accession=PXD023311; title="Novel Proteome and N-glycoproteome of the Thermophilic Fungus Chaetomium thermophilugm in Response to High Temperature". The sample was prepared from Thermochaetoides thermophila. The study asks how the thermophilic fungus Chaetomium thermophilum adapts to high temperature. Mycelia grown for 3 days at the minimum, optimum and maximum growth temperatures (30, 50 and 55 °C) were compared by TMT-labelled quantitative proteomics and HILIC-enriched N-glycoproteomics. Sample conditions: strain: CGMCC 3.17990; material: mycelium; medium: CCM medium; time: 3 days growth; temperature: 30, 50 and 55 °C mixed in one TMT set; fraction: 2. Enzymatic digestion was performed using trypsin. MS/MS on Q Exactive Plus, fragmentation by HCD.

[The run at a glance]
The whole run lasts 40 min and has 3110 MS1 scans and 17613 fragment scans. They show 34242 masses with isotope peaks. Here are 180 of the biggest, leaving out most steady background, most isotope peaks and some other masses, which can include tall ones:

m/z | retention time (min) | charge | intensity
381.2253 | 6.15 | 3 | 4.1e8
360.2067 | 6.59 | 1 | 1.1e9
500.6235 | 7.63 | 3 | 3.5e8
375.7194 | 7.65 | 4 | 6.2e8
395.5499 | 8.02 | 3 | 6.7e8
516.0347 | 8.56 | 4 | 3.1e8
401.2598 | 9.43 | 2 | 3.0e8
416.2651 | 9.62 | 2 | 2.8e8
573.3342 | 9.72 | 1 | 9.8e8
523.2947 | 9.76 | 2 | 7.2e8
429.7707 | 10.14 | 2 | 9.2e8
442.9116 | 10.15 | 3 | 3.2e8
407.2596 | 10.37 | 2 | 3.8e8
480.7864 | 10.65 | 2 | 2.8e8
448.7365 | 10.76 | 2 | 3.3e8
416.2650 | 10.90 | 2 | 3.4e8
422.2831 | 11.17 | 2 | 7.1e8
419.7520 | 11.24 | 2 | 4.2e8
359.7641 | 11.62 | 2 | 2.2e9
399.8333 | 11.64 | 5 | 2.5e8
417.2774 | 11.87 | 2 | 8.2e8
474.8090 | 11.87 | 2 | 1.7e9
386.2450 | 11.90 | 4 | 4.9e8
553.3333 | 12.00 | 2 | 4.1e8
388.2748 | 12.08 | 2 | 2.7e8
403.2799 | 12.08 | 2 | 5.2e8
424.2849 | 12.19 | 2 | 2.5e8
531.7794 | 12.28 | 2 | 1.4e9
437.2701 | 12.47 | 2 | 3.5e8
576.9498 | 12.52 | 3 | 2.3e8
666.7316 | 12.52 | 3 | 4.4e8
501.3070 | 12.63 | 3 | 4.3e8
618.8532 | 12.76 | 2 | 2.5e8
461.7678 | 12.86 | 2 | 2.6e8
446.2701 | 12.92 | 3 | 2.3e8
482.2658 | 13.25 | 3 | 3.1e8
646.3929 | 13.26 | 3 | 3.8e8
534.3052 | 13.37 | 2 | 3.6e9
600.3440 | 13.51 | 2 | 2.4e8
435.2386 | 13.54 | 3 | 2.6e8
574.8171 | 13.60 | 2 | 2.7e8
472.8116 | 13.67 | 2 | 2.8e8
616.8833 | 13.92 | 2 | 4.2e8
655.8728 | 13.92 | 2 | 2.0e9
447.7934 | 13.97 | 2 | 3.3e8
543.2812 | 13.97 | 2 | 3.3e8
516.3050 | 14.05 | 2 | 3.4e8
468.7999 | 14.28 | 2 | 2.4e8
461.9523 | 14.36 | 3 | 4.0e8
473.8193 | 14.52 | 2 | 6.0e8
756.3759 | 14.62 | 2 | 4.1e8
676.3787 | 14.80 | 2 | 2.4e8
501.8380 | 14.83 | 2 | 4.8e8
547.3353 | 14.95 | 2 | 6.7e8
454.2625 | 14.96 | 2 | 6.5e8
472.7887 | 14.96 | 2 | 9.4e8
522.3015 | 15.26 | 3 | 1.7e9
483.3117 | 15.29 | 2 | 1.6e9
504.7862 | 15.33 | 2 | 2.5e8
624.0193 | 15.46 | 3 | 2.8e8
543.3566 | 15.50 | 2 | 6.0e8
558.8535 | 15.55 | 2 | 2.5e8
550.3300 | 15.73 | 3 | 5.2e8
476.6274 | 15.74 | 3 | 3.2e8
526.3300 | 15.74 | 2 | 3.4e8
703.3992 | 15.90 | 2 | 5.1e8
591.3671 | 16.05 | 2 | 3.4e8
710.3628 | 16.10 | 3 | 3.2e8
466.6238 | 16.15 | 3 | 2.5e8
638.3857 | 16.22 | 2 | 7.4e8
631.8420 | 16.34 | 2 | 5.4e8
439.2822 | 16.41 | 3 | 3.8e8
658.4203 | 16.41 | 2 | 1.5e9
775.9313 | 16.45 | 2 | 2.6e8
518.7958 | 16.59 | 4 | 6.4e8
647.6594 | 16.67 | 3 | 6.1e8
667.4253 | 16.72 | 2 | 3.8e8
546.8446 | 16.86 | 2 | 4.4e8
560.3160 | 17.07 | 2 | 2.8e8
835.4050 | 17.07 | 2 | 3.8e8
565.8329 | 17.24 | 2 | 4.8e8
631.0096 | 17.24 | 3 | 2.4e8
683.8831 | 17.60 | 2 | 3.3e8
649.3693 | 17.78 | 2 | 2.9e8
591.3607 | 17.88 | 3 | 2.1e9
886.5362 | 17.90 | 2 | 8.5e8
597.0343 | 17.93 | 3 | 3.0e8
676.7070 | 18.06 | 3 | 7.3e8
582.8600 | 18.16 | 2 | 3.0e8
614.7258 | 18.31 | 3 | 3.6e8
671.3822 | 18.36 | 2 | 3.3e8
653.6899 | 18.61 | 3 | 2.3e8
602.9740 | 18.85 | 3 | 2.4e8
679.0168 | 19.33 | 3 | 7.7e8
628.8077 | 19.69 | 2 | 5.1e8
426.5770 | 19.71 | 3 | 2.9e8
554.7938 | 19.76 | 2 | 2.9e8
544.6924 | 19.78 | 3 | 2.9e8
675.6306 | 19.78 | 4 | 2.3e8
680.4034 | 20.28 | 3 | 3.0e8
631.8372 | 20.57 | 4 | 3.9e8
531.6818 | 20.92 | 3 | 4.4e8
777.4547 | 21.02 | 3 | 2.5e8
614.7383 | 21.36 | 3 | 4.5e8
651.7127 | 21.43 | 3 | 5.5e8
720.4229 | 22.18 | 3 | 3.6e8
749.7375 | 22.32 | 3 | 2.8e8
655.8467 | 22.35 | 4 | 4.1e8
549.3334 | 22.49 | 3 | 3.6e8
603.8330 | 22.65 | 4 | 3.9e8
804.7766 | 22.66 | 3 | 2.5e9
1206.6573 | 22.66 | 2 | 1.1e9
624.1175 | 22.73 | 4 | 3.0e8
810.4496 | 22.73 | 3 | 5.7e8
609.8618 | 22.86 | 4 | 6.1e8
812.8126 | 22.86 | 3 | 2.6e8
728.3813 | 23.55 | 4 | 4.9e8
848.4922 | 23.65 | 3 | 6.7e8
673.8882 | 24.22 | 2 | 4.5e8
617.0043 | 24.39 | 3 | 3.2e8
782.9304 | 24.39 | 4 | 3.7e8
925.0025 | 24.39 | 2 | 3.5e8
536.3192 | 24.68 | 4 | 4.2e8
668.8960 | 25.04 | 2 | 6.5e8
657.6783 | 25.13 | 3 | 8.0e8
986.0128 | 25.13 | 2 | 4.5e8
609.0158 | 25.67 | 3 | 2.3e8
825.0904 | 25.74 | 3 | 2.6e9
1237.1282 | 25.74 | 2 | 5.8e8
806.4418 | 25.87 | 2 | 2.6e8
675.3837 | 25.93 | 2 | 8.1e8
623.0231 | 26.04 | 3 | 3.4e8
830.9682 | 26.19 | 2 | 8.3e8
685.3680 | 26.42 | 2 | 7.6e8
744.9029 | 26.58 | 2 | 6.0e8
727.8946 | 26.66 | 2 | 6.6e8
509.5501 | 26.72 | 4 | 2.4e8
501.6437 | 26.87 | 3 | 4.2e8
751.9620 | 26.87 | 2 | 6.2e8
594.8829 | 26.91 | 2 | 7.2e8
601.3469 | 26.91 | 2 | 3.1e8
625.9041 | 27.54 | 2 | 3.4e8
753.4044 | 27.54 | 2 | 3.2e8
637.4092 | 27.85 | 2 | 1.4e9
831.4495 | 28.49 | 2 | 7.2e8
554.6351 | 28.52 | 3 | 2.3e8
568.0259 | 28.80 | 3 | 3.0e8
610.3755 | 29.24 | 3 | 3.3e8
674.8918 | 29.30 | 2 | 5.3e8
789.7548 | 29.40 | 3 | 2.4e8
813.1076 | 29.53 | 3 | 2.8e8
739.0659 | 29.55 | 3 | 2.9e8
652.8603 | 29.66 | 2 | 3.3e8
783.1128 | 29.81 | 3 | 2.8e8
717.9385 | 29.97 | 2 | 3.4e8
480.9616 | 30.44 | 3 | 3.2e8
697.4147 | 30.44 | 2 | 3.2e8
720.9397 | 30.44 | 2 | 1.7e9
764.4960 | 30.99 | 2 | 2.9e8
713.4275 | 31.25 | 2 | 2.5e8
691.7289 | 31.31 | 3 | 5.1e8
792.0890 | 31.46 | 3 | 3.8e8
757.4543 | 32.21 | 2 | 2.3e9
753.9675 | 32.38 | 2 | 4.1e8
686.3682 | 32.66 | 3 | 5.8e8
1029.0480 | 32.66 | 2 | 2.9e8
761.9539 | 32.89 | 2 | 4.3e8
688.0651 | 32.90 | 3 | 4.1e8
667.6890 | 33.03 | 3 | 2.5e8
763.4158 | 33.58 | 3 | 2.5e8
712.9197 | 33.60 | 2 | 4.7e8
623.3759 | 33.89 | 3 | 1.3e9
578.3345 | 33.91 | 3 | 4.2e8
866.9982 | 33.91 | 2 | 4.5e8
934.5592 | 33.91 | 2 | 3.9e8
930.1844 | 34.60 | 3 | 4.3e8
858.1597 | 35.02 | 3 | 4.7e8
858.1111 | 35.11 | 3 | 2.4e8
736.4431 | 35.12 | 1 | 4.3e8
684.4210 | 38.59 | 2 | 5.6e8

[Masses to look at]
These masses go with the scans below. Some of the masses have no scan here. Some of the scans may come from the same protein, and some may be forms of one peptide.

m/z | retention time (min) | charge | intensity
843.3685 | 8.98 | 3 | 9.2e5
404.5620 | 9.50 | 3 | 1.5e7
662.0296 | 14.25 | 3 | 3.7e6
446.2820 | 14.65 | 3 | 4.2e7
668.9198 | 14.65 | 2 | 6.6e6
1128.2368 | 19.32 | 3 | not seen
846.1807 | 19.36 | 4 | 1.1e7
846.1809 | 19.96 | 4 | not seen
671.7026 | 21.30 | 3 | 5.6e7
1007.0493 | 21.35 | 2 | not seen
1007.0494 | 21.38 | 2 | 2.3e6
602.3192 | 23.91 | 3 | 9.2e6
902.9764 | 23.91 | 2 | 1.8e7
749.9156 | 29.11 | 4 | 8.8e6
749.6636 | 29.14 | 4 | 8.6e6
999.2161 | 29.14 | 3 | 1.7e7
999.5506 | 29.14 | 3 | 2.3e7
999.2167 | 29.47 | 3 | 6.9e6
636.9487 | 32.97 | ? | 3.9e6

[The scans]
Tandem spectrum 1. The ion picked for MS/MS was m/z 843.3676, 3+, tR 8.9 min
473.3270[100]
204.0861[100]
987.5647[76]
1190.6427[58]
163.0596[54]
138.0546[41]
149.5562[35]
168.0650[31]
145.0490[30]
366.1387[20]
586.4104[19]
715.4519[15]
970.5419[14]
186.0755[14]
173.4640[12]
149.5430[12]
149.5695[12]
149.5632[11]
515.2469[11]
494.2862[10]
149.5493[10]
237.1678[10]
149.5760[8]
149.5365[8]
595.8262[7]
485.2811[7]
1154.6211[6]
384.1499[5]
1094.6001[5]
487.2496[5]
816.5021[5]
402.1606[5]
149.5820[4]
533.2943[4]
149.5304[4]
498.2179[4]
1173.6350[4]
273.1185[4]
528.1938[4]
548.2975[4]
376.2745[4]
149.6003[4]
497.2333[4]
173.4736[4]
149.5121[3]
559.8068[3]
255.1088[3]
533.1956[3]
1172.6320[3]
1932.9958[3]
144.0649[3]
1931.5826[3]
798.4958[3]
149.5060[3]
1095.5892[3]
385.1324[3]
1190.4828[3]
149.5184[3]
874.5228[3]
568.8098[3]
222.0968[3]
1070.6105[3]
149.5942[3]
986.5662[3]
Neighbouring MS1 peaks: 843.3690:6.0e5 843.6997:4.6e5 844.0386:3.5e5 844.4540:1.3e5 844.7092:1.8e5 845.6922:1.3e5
Fragment matches: none
Plausible peptides: no peptide assigned

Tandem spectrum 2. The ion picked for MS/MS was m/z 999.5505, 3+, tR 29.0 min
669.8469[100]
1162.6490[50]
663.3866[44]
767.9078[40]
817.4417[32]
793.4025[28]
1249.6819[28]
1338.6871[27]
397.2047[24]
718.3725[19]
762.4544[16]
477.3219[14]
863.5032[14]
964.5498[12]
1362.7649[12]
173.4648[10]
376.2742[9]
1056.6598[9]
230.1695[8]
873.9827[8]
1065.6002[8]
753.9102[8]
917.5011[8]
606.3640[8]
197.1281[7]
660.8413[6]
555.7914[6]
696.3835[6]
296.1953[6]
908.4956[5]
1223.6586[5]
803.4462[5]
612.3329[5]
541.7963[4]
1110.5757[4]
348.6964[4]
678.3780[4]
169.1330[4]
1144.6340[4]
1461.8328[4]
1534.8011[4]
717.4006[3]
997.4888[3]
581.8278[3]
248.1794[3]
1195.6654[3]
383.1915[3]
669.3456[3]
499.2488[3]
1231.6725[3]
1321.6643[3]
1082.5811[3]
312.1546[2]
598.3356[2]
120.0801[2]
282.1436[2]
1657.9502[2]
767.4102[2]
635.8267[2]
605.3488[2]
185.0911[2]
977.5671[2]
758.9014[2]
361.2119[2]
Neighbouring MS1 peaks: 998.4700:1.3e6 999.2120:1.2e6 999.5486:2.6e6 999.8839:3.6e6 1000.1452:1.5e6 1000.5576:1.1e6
Fragment matches: y1 = 376.27; y2 = 477.32; y3 = 606.36; y4 = 663.39; y5 = 762.45; y6 = 863.50; y7 = 964.55; y8 = 1065.60; y9 = 1162.65; y9^2 = 581.83; y10 = 1249.68; y11 = 1362.76; y12 = 1461.83; y14 = 1657.95; b3 = 678.38; b4 = 793.40; b4^2 = 397.20; b6 = 997.49; b6^2 = 499.25; b7 = 1110.58; b7^2 = 555.79; b8 = 1223.66; b8^2 = 612.33; b9 = 1338.69; b9^2 = 669.85; b10^2 = 718.37; b11 = 1534.80; b11^2 = 767.91; b12^2 = 817.44; b13^2 = 873.98; b14^2 = 917.50; y9-H2O = 1144.63; y10-H2O = 1231.67; b9-NH3 = 1321.66; b9-H2O^2 = 660.84; b11-H2O^2 = 758.90; b14-H2O^2 = 908.50; a7 = 1082.58; a8 = 1195.67; int(PV-CO) = 169.13; int(SP) = 185.09; int(PV) = 197.13; int(PVV) = 296.20; int(DPV) = 312.15; Imm-F = 120.08; cleaved tag = 230.17
Plausible peptides:
#1 [TMT6plex]-RYEN[Deamidated]GFILDPVVISPTTTVGETK[TMT6plex] at M+1 | 0.90

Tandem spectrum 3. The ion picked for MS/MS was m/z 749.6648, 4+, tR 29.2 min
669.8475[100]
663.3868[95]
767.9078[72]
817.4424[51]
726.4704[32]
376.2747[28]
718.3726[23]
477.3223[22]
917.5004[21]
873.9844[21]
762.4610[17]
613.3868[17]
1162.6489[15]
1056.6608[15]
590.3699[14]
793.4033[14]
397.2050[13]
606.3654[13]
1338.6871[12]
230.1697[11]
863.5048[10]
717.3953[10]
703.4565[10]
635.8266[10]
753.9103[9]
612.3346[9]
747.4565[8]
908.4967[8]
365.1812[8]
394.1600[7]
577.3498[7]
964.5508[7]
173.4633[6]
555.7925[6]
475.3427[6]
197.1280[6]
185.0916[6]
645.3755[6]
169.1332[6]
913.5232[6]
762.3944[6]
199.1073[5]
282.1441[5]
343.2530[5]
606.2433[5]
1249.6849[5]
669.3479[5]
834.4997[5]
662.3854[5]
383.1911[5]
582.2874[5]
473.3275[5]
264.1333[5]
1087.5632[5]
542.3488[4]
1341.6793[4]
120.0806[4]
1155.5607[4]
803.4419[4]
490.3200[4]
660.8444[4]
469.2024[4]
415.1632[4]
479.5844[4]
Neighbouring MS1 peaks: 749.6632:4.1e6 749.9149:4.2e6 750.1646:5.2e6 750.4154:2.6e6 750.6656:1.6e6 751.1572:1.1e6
Fragment matches: y1 = 376.27; y2 = 477.32; y3 = 606.37; y4 = 663.39; y5 = 762.46; y6 = 863.50; y7 = 964.55; y9 = 1162.65; y10 = 1249.68; b4 = 793.40; b4^2 = 397.21; b7^2 = 555.79; b8^2 = 612.33; b9 = 1338.69; b9^2 = 669.85; b10^2 = 718.37; b11^2 = 767.91; b12^2 = 817.44; b13^2 = 873.98; b14^2 = 917.50; y4-H2O = 645.38; b9-H2O^2 = 660.84; b14-H2O^2 = 908.50; int(PV-CO) = 169.13; int(SP) = 185.09; int(PV) = 197.13; int(PT) = 199.11; Imm-F = 120.08; cleaved tag = 230.17
Plausible peptides:
#1 [TMT6plex]-RYEN[Deamidated]GFILDPVVISPTTTVGETK[TMT6plex] | 0.98

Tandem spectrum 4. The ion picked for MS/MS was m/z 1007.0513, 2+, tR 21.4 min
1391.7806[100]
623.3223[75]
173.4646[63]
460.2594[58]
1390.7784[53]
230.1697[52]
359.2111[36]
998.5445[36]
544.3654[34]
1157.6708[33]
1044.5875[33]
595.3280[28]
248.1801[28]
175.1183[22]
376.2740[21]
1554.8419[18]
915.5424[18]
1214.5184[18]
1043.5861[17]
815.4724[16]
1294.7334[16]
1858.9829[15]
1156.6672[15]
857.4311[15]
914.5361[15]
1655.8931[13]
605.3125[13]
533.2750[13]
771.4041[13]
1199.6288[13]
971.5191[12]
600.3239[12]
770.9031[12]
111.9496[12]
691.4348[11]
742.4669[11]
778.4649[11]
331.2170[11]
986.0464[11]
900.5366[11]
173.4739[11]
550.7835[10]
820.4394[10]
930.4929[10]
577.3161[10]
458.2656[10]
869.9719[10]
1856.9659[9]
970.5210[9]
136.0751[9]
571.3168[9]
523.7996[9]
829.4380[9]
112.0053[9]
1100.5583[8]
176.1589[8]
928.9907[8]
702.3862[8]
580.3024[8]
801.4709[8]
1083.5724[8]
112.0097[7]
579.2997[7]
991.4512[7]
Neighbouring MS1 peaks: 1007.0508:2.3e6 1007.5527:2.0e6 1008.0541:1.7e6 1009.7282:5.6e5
Fragment matches: y1 = 175.12; y7 = 702.39; y8 = 815.47; y9 = 914.54; y10 = 1043.59; y11 = 1156.67; y13 = 1390.78; b1 = 359.21; b2 = 460.26; b3 = 623.32; b5 = 857.43; b6 = 970.52; y5-NH3 = 571.32; b3-H2O = 605.31; a1 = 331.22; a3 = 595.33; a5 = 829.44; precursor-NH3^2 = 998.54; Imm-Y = 136.08; cleaved tag = 230.17
Plausible peptides:
#1 [TMT6plex]-ETYPHLEVIGGNVVTR | 0.99

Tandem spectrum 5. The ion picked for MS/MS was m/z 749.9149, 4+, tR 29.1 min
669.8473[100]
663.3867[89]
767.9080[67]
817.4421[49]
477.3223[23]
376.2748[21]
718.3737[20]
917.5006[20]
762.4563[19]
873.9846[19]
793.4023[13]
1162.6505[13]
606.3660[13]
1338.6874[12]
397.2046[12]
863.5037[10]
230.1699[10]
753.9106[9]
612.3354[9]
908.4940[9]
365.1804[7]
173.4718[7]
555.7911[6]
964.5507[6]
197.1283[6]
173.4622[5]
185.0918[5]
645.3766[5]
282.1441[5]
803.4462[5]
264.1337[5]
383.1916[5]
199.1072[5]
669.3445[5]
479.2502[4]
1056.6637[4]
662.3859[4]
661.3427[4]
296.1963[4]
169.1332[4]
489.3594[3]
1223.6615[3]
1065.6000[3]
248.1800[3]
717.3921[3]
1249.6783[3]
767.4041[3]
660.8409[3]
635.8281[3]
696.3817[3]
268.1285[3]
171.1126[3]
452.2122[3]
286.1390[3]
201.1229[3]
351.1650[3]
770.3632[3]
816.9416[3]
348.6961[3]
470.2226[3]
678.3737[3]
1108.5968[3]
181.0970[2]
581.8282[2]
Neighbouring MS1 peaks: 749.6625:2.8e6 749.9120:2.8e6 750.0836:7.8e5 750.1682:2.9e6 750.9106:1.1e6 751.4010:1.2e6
Fragment matches: y1 = 376.27; y2 = 477.32; y3 = 606.37; y4 = 663.39; y5 = 762.46; y6 = 863.50; y7 = 964.55; y8 = 1065.60; y9 = 1162.65; y9^2 = 581.83; y10 = 1249.68; b3 = 678.37; b4 = 793.40; b4^2 = 397.20; b7^2 = 555.79; b8 = 1223.66; b8^2 = 612.34; b9 = 1338.69; b9^2 = 669.85; b10^2 = 718.37; b11^2 = 767.91; b12^2 = 817.44; b13^2 = 873.98; b14^2 = 917.50; y4-H2O = 645.38; b9-H2O^2 = 660.84; b14-H2O^2 = 908.49; b18-H2O^2 = 1108.60; int(PV-CO) = 169.13; int(PT-CO) = 171.11; int(PT-H2O) = 181.10; int(SP) = 185.09; int(PV) = 197.13; int(PT) = 199.11; int(IS) = 201.12; int(SPT-H2O) = 268.13; int(SPT) = 286.14; int(PVV) = 296.20; cleaved tag = 230.17; b9-H2O^2 iso1 = 661.34
Plausible peptides:
#1 [TMT6plex]-RYEN[Deamidated]GFILDPVVISPTTTVGETK[TMT6plex] at M+1 | 0.90

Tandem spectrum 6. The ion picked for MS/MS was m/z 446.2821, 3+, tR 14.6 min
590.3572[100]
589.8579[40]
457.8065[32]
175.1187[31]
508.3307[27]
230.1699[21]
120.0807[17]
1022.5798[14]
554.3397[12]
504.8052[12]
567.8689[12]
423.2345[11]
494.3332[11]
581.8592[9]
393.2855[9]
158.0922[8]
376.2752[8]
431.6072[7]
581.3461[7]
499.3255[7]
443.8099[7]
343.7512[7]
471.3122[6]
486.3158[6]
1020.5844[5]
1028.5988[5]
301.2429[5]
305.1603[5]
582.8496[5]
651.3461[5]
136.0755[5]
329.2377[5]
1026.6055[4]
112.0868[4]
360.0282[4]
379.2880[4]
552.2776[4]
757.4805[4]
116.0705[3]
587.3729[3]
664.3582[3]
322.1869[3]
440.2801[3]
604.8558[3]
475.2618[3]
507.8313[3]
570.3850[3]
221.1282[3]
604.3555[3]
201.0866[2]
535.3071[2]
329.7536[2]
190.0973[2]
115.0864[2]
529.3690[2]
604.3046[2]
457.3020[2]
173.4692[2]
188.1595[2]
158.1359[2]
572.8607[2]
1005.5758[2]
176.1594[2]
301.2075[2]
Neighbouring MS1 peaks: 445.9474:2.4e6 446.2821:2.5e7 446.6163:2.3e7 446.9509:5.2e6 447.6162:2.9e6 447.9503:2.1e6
Fragment matches: y1 = 175.12; y2 = 322.19; y3 = 423.23; y4 = 552.28; y5 = 651.35; y6^2 = 504.81; b1 = 329.24; b2^2 = 343.75; b3^2 = 393.29; b4^2 = 457.81; b5^2 = 508.33; b6^2 = 581.86; y1-NH3 = 158.09; y2-NH3 = 305.16; b5-H2O^2 = 499.33; b6-H2O^2 = 572.86; a1 = 301.24; precursor-H2O^3 = 440.28; Imm-R-NH3 = 112.09; Imm-F = 120.08; cleaved tag = 230.17
Plausible peptides:
#1 [TMT6plex]-VK[TMT6plex]VETFR | 0.99

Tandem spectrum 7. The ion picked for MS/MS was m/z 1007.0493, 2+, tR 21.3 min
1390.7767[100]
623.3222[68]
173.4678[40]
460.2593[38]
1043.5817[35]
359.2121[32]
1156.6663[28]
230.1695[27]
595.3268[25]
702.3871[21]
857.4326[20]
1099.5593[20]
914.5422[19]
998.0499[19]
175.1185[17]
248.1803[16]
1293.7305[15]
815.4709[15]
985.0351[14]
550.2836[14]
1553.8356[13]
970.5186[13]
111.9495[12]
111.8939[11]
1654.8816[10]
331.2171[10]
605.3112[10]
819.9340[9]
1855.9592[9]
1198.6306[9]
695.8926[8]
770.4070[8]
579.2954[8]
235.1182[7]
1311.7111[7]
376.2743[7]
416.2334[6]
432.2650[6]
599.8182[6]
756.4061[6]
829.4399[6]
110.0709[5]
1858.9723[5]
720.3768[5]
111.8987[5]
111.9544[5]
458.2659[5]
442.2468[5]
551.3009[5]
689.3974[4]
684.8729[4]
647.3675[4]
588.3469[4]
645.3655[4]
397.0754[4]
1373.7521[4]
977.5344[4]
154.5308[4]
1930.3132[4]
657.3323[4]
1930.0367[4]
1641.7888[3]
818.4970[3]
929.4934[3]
Same precursor as scan 4 and at about the same time. Shared peaks include that scan's b6, y1, y7, y8, y9, y10, y11 and y13.
Fragment matches: y1 = 175.12; y5 = 588.35; y6 = 645.37; y7 = 702.39; y8 = 815.47; y9 = 914.54; y10 = 1043.58; y11 = 1156.67; y12 = 1293.73; y12^2 = 647.37; y13 = 1390.78; y13^2 = 695.89; y14 = 1553.84; y15 = 1654.88; b1 = 359.21; b2 = 460.26; b3 = 623.32; b4 = 720.38; b5 = 857.43; b6 = 970.52; b7 = 1099.56; b8 = 1198.63; b8^2 = 599.82; b9 = 1311.71; b10^2 = 684.87; b12^2 = 770.41; b13^2 = 819.93; y13-NH3 = 1373.75; b2-H2O = 442.25; b3-H2O = 605.31; a1 = 331.22; a2 = 432.27; a3 = 595.33; a5 = 829.44; precursor-H2O^2 = 998.05; int(PH) = 235.12; int(PHLEVI) = 689.40; Imm-H = 110.07; cleaved tag = 230.17
Plausible peptides:
#1 [TMT6plex]-ETYPHLEVIGGNVVTR | 0.99

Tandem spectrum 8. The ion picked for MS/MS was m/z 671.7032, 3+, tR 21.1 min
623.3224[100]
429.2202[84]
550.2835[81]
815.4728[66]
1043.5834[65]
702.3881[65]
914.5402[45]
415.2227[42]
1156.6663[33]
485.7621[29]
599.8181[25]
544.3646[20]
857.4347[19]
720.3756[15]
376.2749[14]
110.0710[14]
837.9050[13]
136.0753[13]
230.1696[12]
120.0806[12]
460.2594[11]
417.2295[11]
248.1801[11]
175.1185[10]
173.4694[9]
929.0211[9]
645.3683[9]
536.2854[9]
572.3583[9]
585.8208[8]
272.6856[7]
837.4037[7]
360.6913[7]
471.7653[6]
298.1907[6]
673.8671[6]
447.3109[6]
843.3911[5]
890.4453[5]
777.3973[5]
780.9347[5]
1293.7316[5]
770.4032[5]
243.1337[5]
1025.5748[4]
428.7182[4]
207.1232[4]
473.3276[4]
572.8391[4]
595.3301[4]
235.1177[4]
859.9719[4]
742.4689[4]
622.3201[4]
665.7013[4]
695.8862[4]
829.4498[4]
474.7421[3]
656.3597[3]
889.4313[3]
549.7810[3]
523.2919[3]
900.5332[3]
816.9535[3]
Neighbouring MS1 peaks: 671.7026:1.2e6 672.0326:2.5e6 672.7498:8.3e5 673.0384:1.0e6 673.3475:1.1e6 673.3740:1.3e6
Same neutral mass as scan 4, at another charge and at about the same time. The peaks in common include that scan's b3, b5, y1, y7, y8, y9, y10 and y11.
Fragment matches: y1 = 175.12; y6 = 645.37; y7 = 702.39; y8 = 815.47; y9 = 914.54; y10 = 1043.58; y11 = 1156.67; y12 = 1293.73; y13^2 = 695.89; b2 = 460.26; b3 = 623.32; b4 = 720.38; b5 = 857.43; b5^2 = 429.22; b6^2 = 485.76; b7^2 = 550.28; b8^2 = 599.82; b9^2 = 656.36; b12^2 = 770.40; y10-H2O = 1025.57; a3 = 595.33; precursor-H2O^3 = 665.70; int(PH-CO) = 207.12; int(PH) = 235.12; int(LE) = 243.13; Imm-H = 110.07; Imm-Y = 136.08; cleaved tag = 230.17
Plausible peptides:
#1 [TMT6plex]-ETYPHLEVIGGNVVTR | 0.99

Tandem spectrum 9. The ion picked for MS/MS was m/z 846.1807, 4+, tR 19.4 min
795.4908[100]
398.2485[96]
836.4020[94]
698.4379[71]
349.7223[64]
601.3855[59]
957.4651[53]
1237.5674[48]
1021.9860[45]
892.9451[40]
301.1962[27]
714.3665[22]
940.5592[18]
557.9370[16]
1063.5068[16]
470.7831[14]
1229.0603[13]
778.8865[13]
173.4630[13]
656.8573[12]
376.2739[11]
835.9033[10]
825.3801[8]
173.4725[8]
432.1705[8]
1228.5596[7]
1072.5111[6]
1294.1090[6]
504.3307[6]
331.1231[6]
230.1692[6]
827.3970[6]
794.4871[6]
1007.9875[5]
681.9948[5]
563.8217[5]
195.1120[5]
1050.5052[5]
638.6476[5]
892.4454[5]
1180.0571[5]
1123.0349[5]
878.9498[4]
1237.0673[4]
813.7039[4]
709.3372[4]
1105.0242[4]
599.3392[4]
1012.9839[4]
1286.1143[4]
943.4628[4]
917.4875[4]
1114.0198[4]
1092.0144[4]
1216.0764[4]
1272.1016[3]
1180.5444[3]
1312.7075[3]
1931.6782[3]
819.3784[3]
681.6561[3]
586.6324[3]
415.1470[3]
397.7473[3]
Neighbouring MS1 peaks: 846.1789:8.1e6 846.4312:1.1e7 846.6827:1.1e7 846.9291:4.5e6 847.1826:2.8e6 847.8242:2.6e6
Fragment matches: y1 = 376.27; y2 = 504.33; y3 = 601.39; y3^2 = 301.20; y4 = 698.44; y4^2 = 349.72; y5 = 795.49; y5^2 = 398.25; b4 = 940.56; b4^2 = 470.78; b5^2 = 563.82; b6^2 = 599.34; b7 = 1312.71; b7^2 = 656.86; b8^2 = 714.37; b9^2 = 778.89; b10^2 = 836.40; b10^3 = 557.94; b11^2 = 892.95; b12^2 = 957.47; b12^3 = 638.65; b13^2 = 1021.99; b13^3 = 681.66; b14^2 = 1072.51; b15^2 = 1123.03; b16^2 = 1180.06; b17^2 = 1237.57; b17^3 = 825.38; b18^2 = 1294.11; b10-H2O^2 = 827.40; b13-H2O^2 = 1012.98; b14-H2O^2 = 1063.51; b15-H2O^2 = 1114.02; b17-H2O^2 = 1228.56; b17-NH3^2 = 1229.06; int(PP) = 195.11; int(TND) = 331.12; int(TTND) = 432.17; cleaved tag = 230.17; b13^3 iso1 = 681.99
Plausible peptides:
#1 [TMT6plex]-TK[TMT6plex]HDWADDEDIEETTNDLPPPQK[TMT6plex] | 0.99

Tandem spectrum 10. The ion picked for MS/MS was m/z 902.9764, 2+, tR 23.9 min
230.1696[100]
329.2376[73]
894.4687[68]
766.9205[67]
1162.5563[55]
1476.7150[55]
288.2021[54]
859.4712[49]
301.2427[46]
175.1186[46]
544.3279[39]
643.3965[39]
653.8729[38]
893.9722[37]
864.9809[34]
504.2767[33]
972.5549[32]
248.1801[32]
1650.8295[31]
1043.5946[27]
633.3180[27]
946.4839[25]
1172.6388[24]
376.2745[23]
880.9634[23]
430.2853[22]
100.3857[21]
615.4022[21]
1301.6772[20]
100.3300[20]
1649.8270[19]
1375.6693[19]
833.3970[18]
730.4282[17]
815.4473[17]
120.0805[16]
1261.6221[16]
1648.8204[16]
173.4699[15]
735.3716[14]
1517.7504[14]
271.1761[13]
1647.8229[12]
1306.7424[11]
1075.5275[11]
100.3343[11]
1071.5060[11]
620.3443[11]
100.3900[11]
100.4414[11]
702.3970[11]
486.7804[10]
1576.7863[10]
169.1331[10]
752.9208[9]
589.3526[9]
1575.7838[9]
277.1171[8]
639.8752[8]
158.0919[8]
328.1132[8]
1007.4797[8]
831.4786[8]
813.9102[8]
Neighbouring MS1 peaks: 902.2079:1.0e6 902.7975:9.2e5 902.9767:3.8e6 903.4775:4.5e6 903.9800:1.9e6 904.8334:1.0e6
Fragment matches: y1 = 175.12; y2 = 288.20; y4 = 504.28; y5 = 633.32; y7 = 833.40; y8 = 946.48; y9 = 1075.53; y10 = 1162.56; y11 = 1261.62; y12 = 1375.67; y13 = 1476.72; b1 = 329.24; b2 = 430.29; b3 = 544.33; b4 = 643.40; b5 = 730.43; b6 = 859.47; b7 = 972.55; b8 = 1043.59; b9 = 1172.64; b10 = 1301.68; b12 = 1517.75; y1-NH3 = 158.09; y2-NH3 = 271.18; a1 = 301.24; a4 = 615.40; a6 = 831.48; precursor-H2O^2 = 893.97; precursor-NH3^2 = 894.47; cleaved tag = 230.17
Plausible peptides:
#1 [TMT6plex]-VTNVSELAEESELR | 0.99

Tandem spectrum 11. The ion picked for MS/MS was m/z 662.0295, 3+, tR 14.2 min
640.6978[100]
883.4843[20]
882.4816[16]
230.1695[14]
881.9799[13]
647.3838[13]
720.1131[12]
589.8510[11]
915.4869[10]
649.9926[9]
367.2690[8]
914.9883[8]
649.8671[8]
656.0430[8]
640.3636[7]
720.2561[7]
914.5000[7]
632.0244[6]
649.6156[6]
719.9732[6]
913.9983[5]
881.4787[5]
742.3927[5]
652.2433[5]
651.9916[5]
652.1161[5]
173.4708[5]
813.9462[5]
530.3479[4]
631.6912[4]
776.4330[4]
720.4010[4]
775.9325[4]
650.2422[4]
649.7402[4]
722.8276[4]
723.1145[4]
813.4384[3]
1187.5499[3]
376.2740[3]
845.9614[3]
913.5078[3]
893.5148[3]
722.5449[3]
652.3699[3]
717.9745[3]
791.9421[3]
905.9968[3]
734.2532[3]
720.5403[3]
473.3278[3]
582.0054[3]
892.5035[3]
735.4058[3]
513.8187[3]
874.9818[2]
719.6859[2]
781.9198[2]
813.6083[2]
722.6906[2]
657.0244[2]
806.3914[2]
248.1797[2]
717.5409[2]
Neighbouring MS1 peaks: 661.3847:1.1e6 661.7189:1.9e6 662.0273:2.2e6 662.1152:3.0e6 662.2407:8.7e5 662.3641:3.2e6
Fragment matches: y1 = 376.27; y2^2 = 367.27; y6^2 = 589.85; y10^2 = 775.93; b6 = 806.39; b6-CH4SO = 742.39; b10-CH4SO = 1187.55; precursor-CH4SO^3 = 640.70; cleaved tag = 230.17; y10^2 iso1 = 776.43
Plausible peptides:
#1 [TMT6plex]-GM[Oxidation]GSIDAMQDK[TMT6plex]K[TMT6plex] | 0.90

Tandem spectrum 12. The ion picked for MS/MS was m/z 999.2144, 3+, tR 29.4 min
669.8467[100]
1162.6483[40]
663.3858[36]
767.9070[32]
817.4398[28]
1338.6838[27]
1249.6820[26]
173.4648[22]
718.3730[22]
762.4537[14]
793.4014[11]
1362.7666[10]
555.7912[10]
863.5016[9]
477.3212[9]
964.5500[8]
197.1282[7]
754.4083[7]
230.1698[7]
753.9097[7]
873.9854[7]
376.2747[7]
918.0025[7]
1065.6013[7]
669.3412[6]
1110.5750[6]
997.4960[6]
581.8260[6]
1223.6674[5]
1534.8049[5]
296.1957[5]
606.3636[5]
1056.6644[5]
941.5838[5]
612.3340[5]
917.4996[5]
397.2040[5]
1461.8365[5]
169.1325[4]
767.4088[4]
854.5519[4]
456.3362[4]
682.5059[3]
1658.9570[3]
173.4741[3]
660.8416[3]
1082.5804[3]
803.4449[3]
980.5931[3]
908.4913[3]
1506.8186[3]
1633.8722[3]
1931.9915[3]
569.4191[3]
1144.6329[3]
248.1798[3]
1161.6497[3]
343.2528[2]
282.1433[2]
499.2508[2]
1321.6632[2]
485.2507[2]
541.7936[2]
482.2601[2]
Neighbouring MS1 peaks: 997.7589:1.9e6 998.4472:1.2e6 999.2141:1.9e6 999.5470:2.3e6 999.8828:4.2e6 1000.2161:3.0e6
The same neutral mass as scan 3, at another charge and at about the same time. Recurring here: that scan's y2, y3, y4, y5, y6, y7, y9 and y10.
Fragment matches: y1 = 376.27; y2 = 477.32; y3 = 606.36; y4 = 663.39; y5 = 762.45; y6 = 863.50; y7 = 964.55; y8 = 1065.60; y9 = 1162.65; y9^2 = 581.83; y10 = 1249.68; y11 = 1362.77; y12 = 1461.84; b4 = 793.40; b4^2 = 397.20; b6 = 997.50; b6^2 = 499.25; b7 = 1110.58; b7^2 = 555.79; b8 = 1223.67; b8^2 = 612.33; b9 = 1338.68; b9^2 = 669.85; b10^2 = 718.37; b11 = 1534.80; b11^2 = 767.91; b12 = 1633.87; b12^2 = 817.44; b13^2 = 873.99; b14^2 = 917.50; y9-H2O = 1144.63; b9-NH3 = 1321.66; b9-H2O^2 = 660.84; b14-H2O^2 = 908.49; a7 = 1082.58; a11 = 1506.82; int(PV-CO) = 169.13; int(PV) = 197.13; int(PVV) = 296.20; cleaved tag = 230.17; b14^2 iso1 = 918.00
Plausible peptides:
#1 [TMT6plex]-RYEN[Deamidated]GFILDPVVISPTTTVGETK[TMT6plex] | 0.98

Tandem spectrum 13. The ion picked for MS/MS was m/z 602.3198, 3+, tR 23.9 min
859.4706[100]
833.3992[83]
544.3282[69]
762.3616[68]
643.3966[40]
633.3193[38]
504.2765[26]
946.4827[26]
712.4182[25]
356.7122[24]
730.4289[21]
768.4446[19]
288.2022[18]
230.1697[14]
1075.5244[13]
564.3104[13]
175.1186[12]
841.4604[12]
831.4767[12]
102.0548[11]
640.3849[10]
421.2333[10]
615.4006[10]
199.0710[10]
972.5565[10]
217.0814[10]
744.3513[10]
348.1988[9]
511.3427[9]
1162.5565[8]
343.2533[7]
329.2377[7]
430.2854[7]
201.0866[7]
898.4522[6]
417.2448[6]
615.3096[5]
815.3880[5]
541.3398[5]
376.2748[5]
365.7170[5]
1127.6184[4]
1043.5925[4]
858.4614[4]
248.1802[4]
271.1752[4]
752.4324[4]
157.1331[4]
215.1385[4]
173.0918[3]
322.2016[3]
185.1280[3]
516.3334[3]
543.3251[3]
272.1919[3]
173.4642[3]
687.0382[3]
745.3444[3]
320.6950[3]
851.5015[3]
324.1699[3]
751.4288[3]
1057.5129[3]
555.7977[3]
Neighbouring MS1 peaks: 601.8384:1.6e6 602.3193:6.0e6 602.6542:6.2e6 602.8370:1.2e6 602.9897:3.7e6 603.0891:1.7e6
Same neutral mass as scan 10, in a different charge state and at about the same time. Shared peaks include scan 10's y1, y2, y4, y5, y7, y8, y9 and y10.
Fragment matches: y1 = 175.12; y2 = 288.20; y3 = 417.24; y4 = 504.28; y5 = 633.32; y6 = 762.36; y7 = 833.40; y8 = 946.48; y9 = 1075.52; y10 = 1162.56; b1 = 329.24; b2 = 430.29; b3 = 544.33; b4 = 643.40; b5 = 730.43; b6 = 859.47; b7 = 972.56; b8 = 1043.59; y2-NH3 = 271.18; y5-H2O = 615.31; y6-H2O = 744.35; y7-H2O = 815.39; y9-H2O = 1057.51; b5-H2O = 712.42; b6-H2O = 841.46; a3 = 516.33; a4 = 615.40; a6 = 831.48; int(LA-CO) = 157.13; int(AE-CO) = 173.09; int(LA) = 185.13; int(SE-H2O) = 199.07; int(AE) = 201.09; int(SE) = 217.08; Imm-E = 102.05; cleaved tag = 230.17
Plausible peptides:
#1 [TMT6plex]-VTNVSELAEESELR | 0.99

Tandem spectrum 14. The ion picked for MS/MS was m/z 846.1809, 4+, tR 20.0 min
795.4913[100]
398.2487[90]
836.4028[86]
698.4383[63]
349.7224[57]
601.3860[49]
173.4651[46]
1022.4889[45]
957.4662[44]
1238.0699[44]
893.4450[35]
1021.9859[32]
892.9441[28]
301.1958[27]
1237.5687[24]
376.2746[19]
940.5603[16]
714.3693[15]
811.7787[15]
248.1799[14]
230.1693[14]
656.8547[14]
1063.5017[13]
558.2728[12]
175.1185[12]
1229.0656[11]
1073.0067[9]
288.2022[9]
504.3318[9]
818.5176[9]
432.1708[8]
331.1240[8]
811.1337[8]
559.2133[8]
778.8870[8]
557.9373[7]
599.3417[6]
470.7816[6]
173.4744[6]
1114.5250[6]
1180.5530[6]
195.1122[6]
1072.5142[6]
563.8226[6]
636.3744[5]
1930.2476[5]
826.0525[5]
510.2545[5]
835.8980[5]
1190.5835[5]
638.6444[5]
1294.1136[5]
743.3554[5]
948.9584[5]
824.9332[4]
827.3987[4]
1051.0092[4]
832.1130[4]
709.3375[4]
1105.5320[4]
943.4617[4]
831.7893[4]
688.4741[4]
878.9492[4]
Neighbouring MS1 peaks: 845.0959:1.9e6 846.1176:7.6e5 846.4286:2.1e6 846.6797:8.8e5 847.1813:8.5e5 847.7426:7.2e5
Same precursor as scan 9. The peaks in common include scan 9's y1, y2, y3, y3^2, y4, y4^2, y5 and y5^2.
Fragment matches: y1 = 376.27; y2 = 504.33; y3 = 601.39; y3^2 = 301.20; y4 = 698.44; y4^2 = 349.72; y5 = 795.49; y5^2 = 398.25; b2 = 688.47; b4 = 940.56; b4^2 = 470.78; b5^2 = 563.82; b6^2 = 599.34; b7^2 = 656.85; b8^2 = 714.37; b9^2 = 778.89; b10^2 = 836.40; b10^3 = 557.94; b11^2 = 892.94; b12^2 = 957.47; b12^3 = 638.64; b13^2 = 1021.99; b14^2 = 1072.51; b17^2 = 1237.57; b18^2 = 1294.11; b10-H2O^2 = 827.40; b12-NH3^2 = 948.96; b14-H2O^2 = 1063.50; b15-NH3^2 = 1114.53; b17-NH3^2 = 1229.07; int(PP) = 195.11; int(TND) = 331.12; int(TTND) = 432.17; cleaved tag = 230.17; b10^3 iso1 = 558.27; b11^2 iso1 = 893.45; b13^2 iso1 = 1022.49; b14^2 iso1 = 1073.01; b17^2 iso1 = 1238.07
Plausible peptides:
#1 [TMT6plex]-TK[TMT6plex]HDWADDEDIEETTNDLPPPQK[TMT6plex] | 0.99

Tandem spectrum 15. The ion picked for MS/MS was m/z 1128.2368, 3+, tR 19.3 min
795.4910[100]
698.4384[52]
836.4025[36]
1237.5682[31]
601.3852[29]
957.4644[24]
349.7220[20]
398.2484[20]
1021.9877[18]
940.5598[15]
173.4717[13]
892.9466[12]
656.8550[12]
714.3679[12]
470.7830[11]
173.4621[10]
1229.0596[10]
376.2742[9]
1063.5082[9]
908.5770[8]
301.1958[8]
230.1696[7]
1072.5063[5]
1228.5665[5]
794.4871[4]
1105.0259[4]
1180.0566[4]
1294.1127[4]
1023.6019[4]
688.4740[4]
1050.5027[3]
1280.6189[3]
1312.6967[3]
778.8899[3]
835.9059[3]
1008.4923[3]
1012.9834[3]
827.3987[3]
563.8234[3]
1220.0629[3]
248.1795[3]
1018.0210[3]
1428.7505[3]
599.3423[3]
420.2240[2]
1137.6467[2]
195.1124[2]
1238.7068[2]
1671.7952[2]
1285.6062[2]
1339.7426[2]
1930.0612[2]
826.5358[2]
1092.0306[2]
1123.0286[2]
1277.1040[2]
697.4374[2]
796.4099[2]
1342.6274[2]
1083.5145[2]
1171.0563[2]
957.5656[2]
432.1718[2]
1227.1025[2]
Fragment matches: y1 = 376.27; y3 = 601.39; y3^2 = 301.20; y4 = 698.44; y4^2 = 349.72; y5 = 795.49; y5^2 = 398.25; y6 = 908.58; y7 = 1023.60; y8 = 1137.65; y10 = 1339.74; b2 = 688.47; b4 = 940.56; b4^2 = 470.78; b5^2 = 563.82; b6^2 = 599.34; b7 = 1312.70; b7^2 = 656.86; b8^2 = 714.37; b9^2 = 778.89; b10 = 1671.80; b10^2 = 836.40; b11^2 = 892.95; b12^2 = 957.46; b13^2 = 1021.99; b14^2 = 1072.51; b15^2 = 1123.03; b16^2 = 1180.06; b17^2 = 1237.57; b18^2 = 1294.11; b19^2 = 1342.63; b10-H2O^2 = 827.40; b13-H2O^2 = 1012.98; b14-H2O^2 = 1063.51; b16-H2O^2 = 1171.06; b17-H2O^2 = 1228.57; b17-NH3^2 = 1229.06; b18-NH3^2 = 1285.61; int(PP) = 195.11; int(PPPQ) = 420.22; int(TTND) = 432.17; cleaved tag = 230.17
Plausible peptides:
#1 [TMT6plex]-TK[TMT6plex]HDWADDEDIEETTNDLPPPQK[TMT6plex] at M+1 | 0.99

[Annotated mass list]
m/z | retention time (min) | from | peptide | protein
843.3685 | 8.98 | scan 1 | not assigned | -
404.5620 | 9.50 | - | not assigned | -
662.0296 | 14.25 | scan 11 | [TMT6plex]-GM[Oxidation]GSIDAMQDK[TMT6plex]K[TMT6plex] | Inosine-5'-monophosphate dehydrogenase (G0SF13)
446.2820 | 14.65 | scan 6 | [TMT6plex]-VK[TMT6plex]VETFR | Inositol-1-monophosphatase (G0S8K8)
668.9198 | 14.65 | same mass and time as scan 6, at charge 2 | [TMT6plex]-VK[TMT6plex]VETFR | Inositol-1-monophosphatase (G0S8K8)
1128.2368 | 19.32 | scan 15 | [TMT6plex]-TK[TMT6plex]HDWADDEDIEETTNDLPPPQK[TMT6plex] at M+1 | TIF35
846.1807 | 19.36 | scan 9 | [TMT6plex]-TK[TMT6plex]HDWADDEDIEETTNDLPPPQK[TMT6plex] | TIF35
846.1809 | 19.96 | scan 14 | [TMT6plex]-TK[TMT6plex]HDWADDEDIEETTNDLPPPQK[TMT6plex] | TIF35
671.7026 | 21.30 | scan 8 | [TMT6plex]-ETYPHLEVIGGNVVTR | Inosine-5'-monophosphate dehydrogenase (G0SF13)
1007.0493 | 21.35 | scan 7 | [TMT6plex]-ETYPHLEVIGGNVVTR | Inosine-5'-monophosphate dehydrogenase (G0SF13)
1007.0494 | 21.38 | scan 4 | [TMT6plex]-ETYPHLEVIGGNVVTR | Inosine-5'-monophosphate dehydrogenase (G0SF13)
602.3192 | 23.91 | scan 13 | [TMT6plex]-VTNVSELAEESELR | TIF35
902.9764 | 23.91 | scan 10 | [TMT6plex]-VTNVSELAEESELR | TIF35
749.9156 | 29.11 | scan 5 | [TMT6plex]-RYEN[Deamidated]GFILDPVVISPTTTVGETK[TMT6plex] at M+1 | Inosine-5'-monophosphate dehydrogenase (G0SF13)
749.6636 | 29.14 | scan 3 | [TMT6plex]-RYEN[Deamidated]GFILDPVVISPTTTVGETK[TMT6plex] | Inosine-5'-monophosphate dehydrogenase (G0SF13)
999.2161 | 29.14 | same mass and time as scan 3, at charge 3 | [TMT6plex]-RYEN[Deamidated]GFILDPVVISPTTTVGETK[TMT6plex] | Inosine-5'-monophosphate dehydrogenase (G0SF13)
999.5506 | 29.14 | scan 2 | [TMT6plex]-RYEN[Deamidated]GFILDPVVISPTTTVGETK[TMT6plex] at M+1 | Inosine-5'-monophosphate dehydrogenase (G0SF13)
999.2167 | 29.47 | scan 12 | [TMT6plex]-RYEN[Deamidated]GFILDPVVISPTTTVGETK[TMT6plex] | Inosine-5'-monophosphate dehydrogenase (G0SF13)
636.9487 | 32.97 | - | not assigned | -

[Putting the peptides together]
- Scans 2, 3, 4, 5, 7, 8, 11 and 12: 3 peptides of Inosine-5'-monophosphate dehydrogenase (CTHT_0060430, G0SF13, Chaetomium thermophilum). These scans cover residues 128-150, 308-323 and 430-441 of its 543 residues.
- Scans 9, 10, 13, 14 and 15: 2 peptides of Eukaryotic translation initiation factor 3 subunit G (TIF35, G0S5V8, Chaetomium thermophilum). These scans cover residues 5-27 and 213-226 of its 289 residues.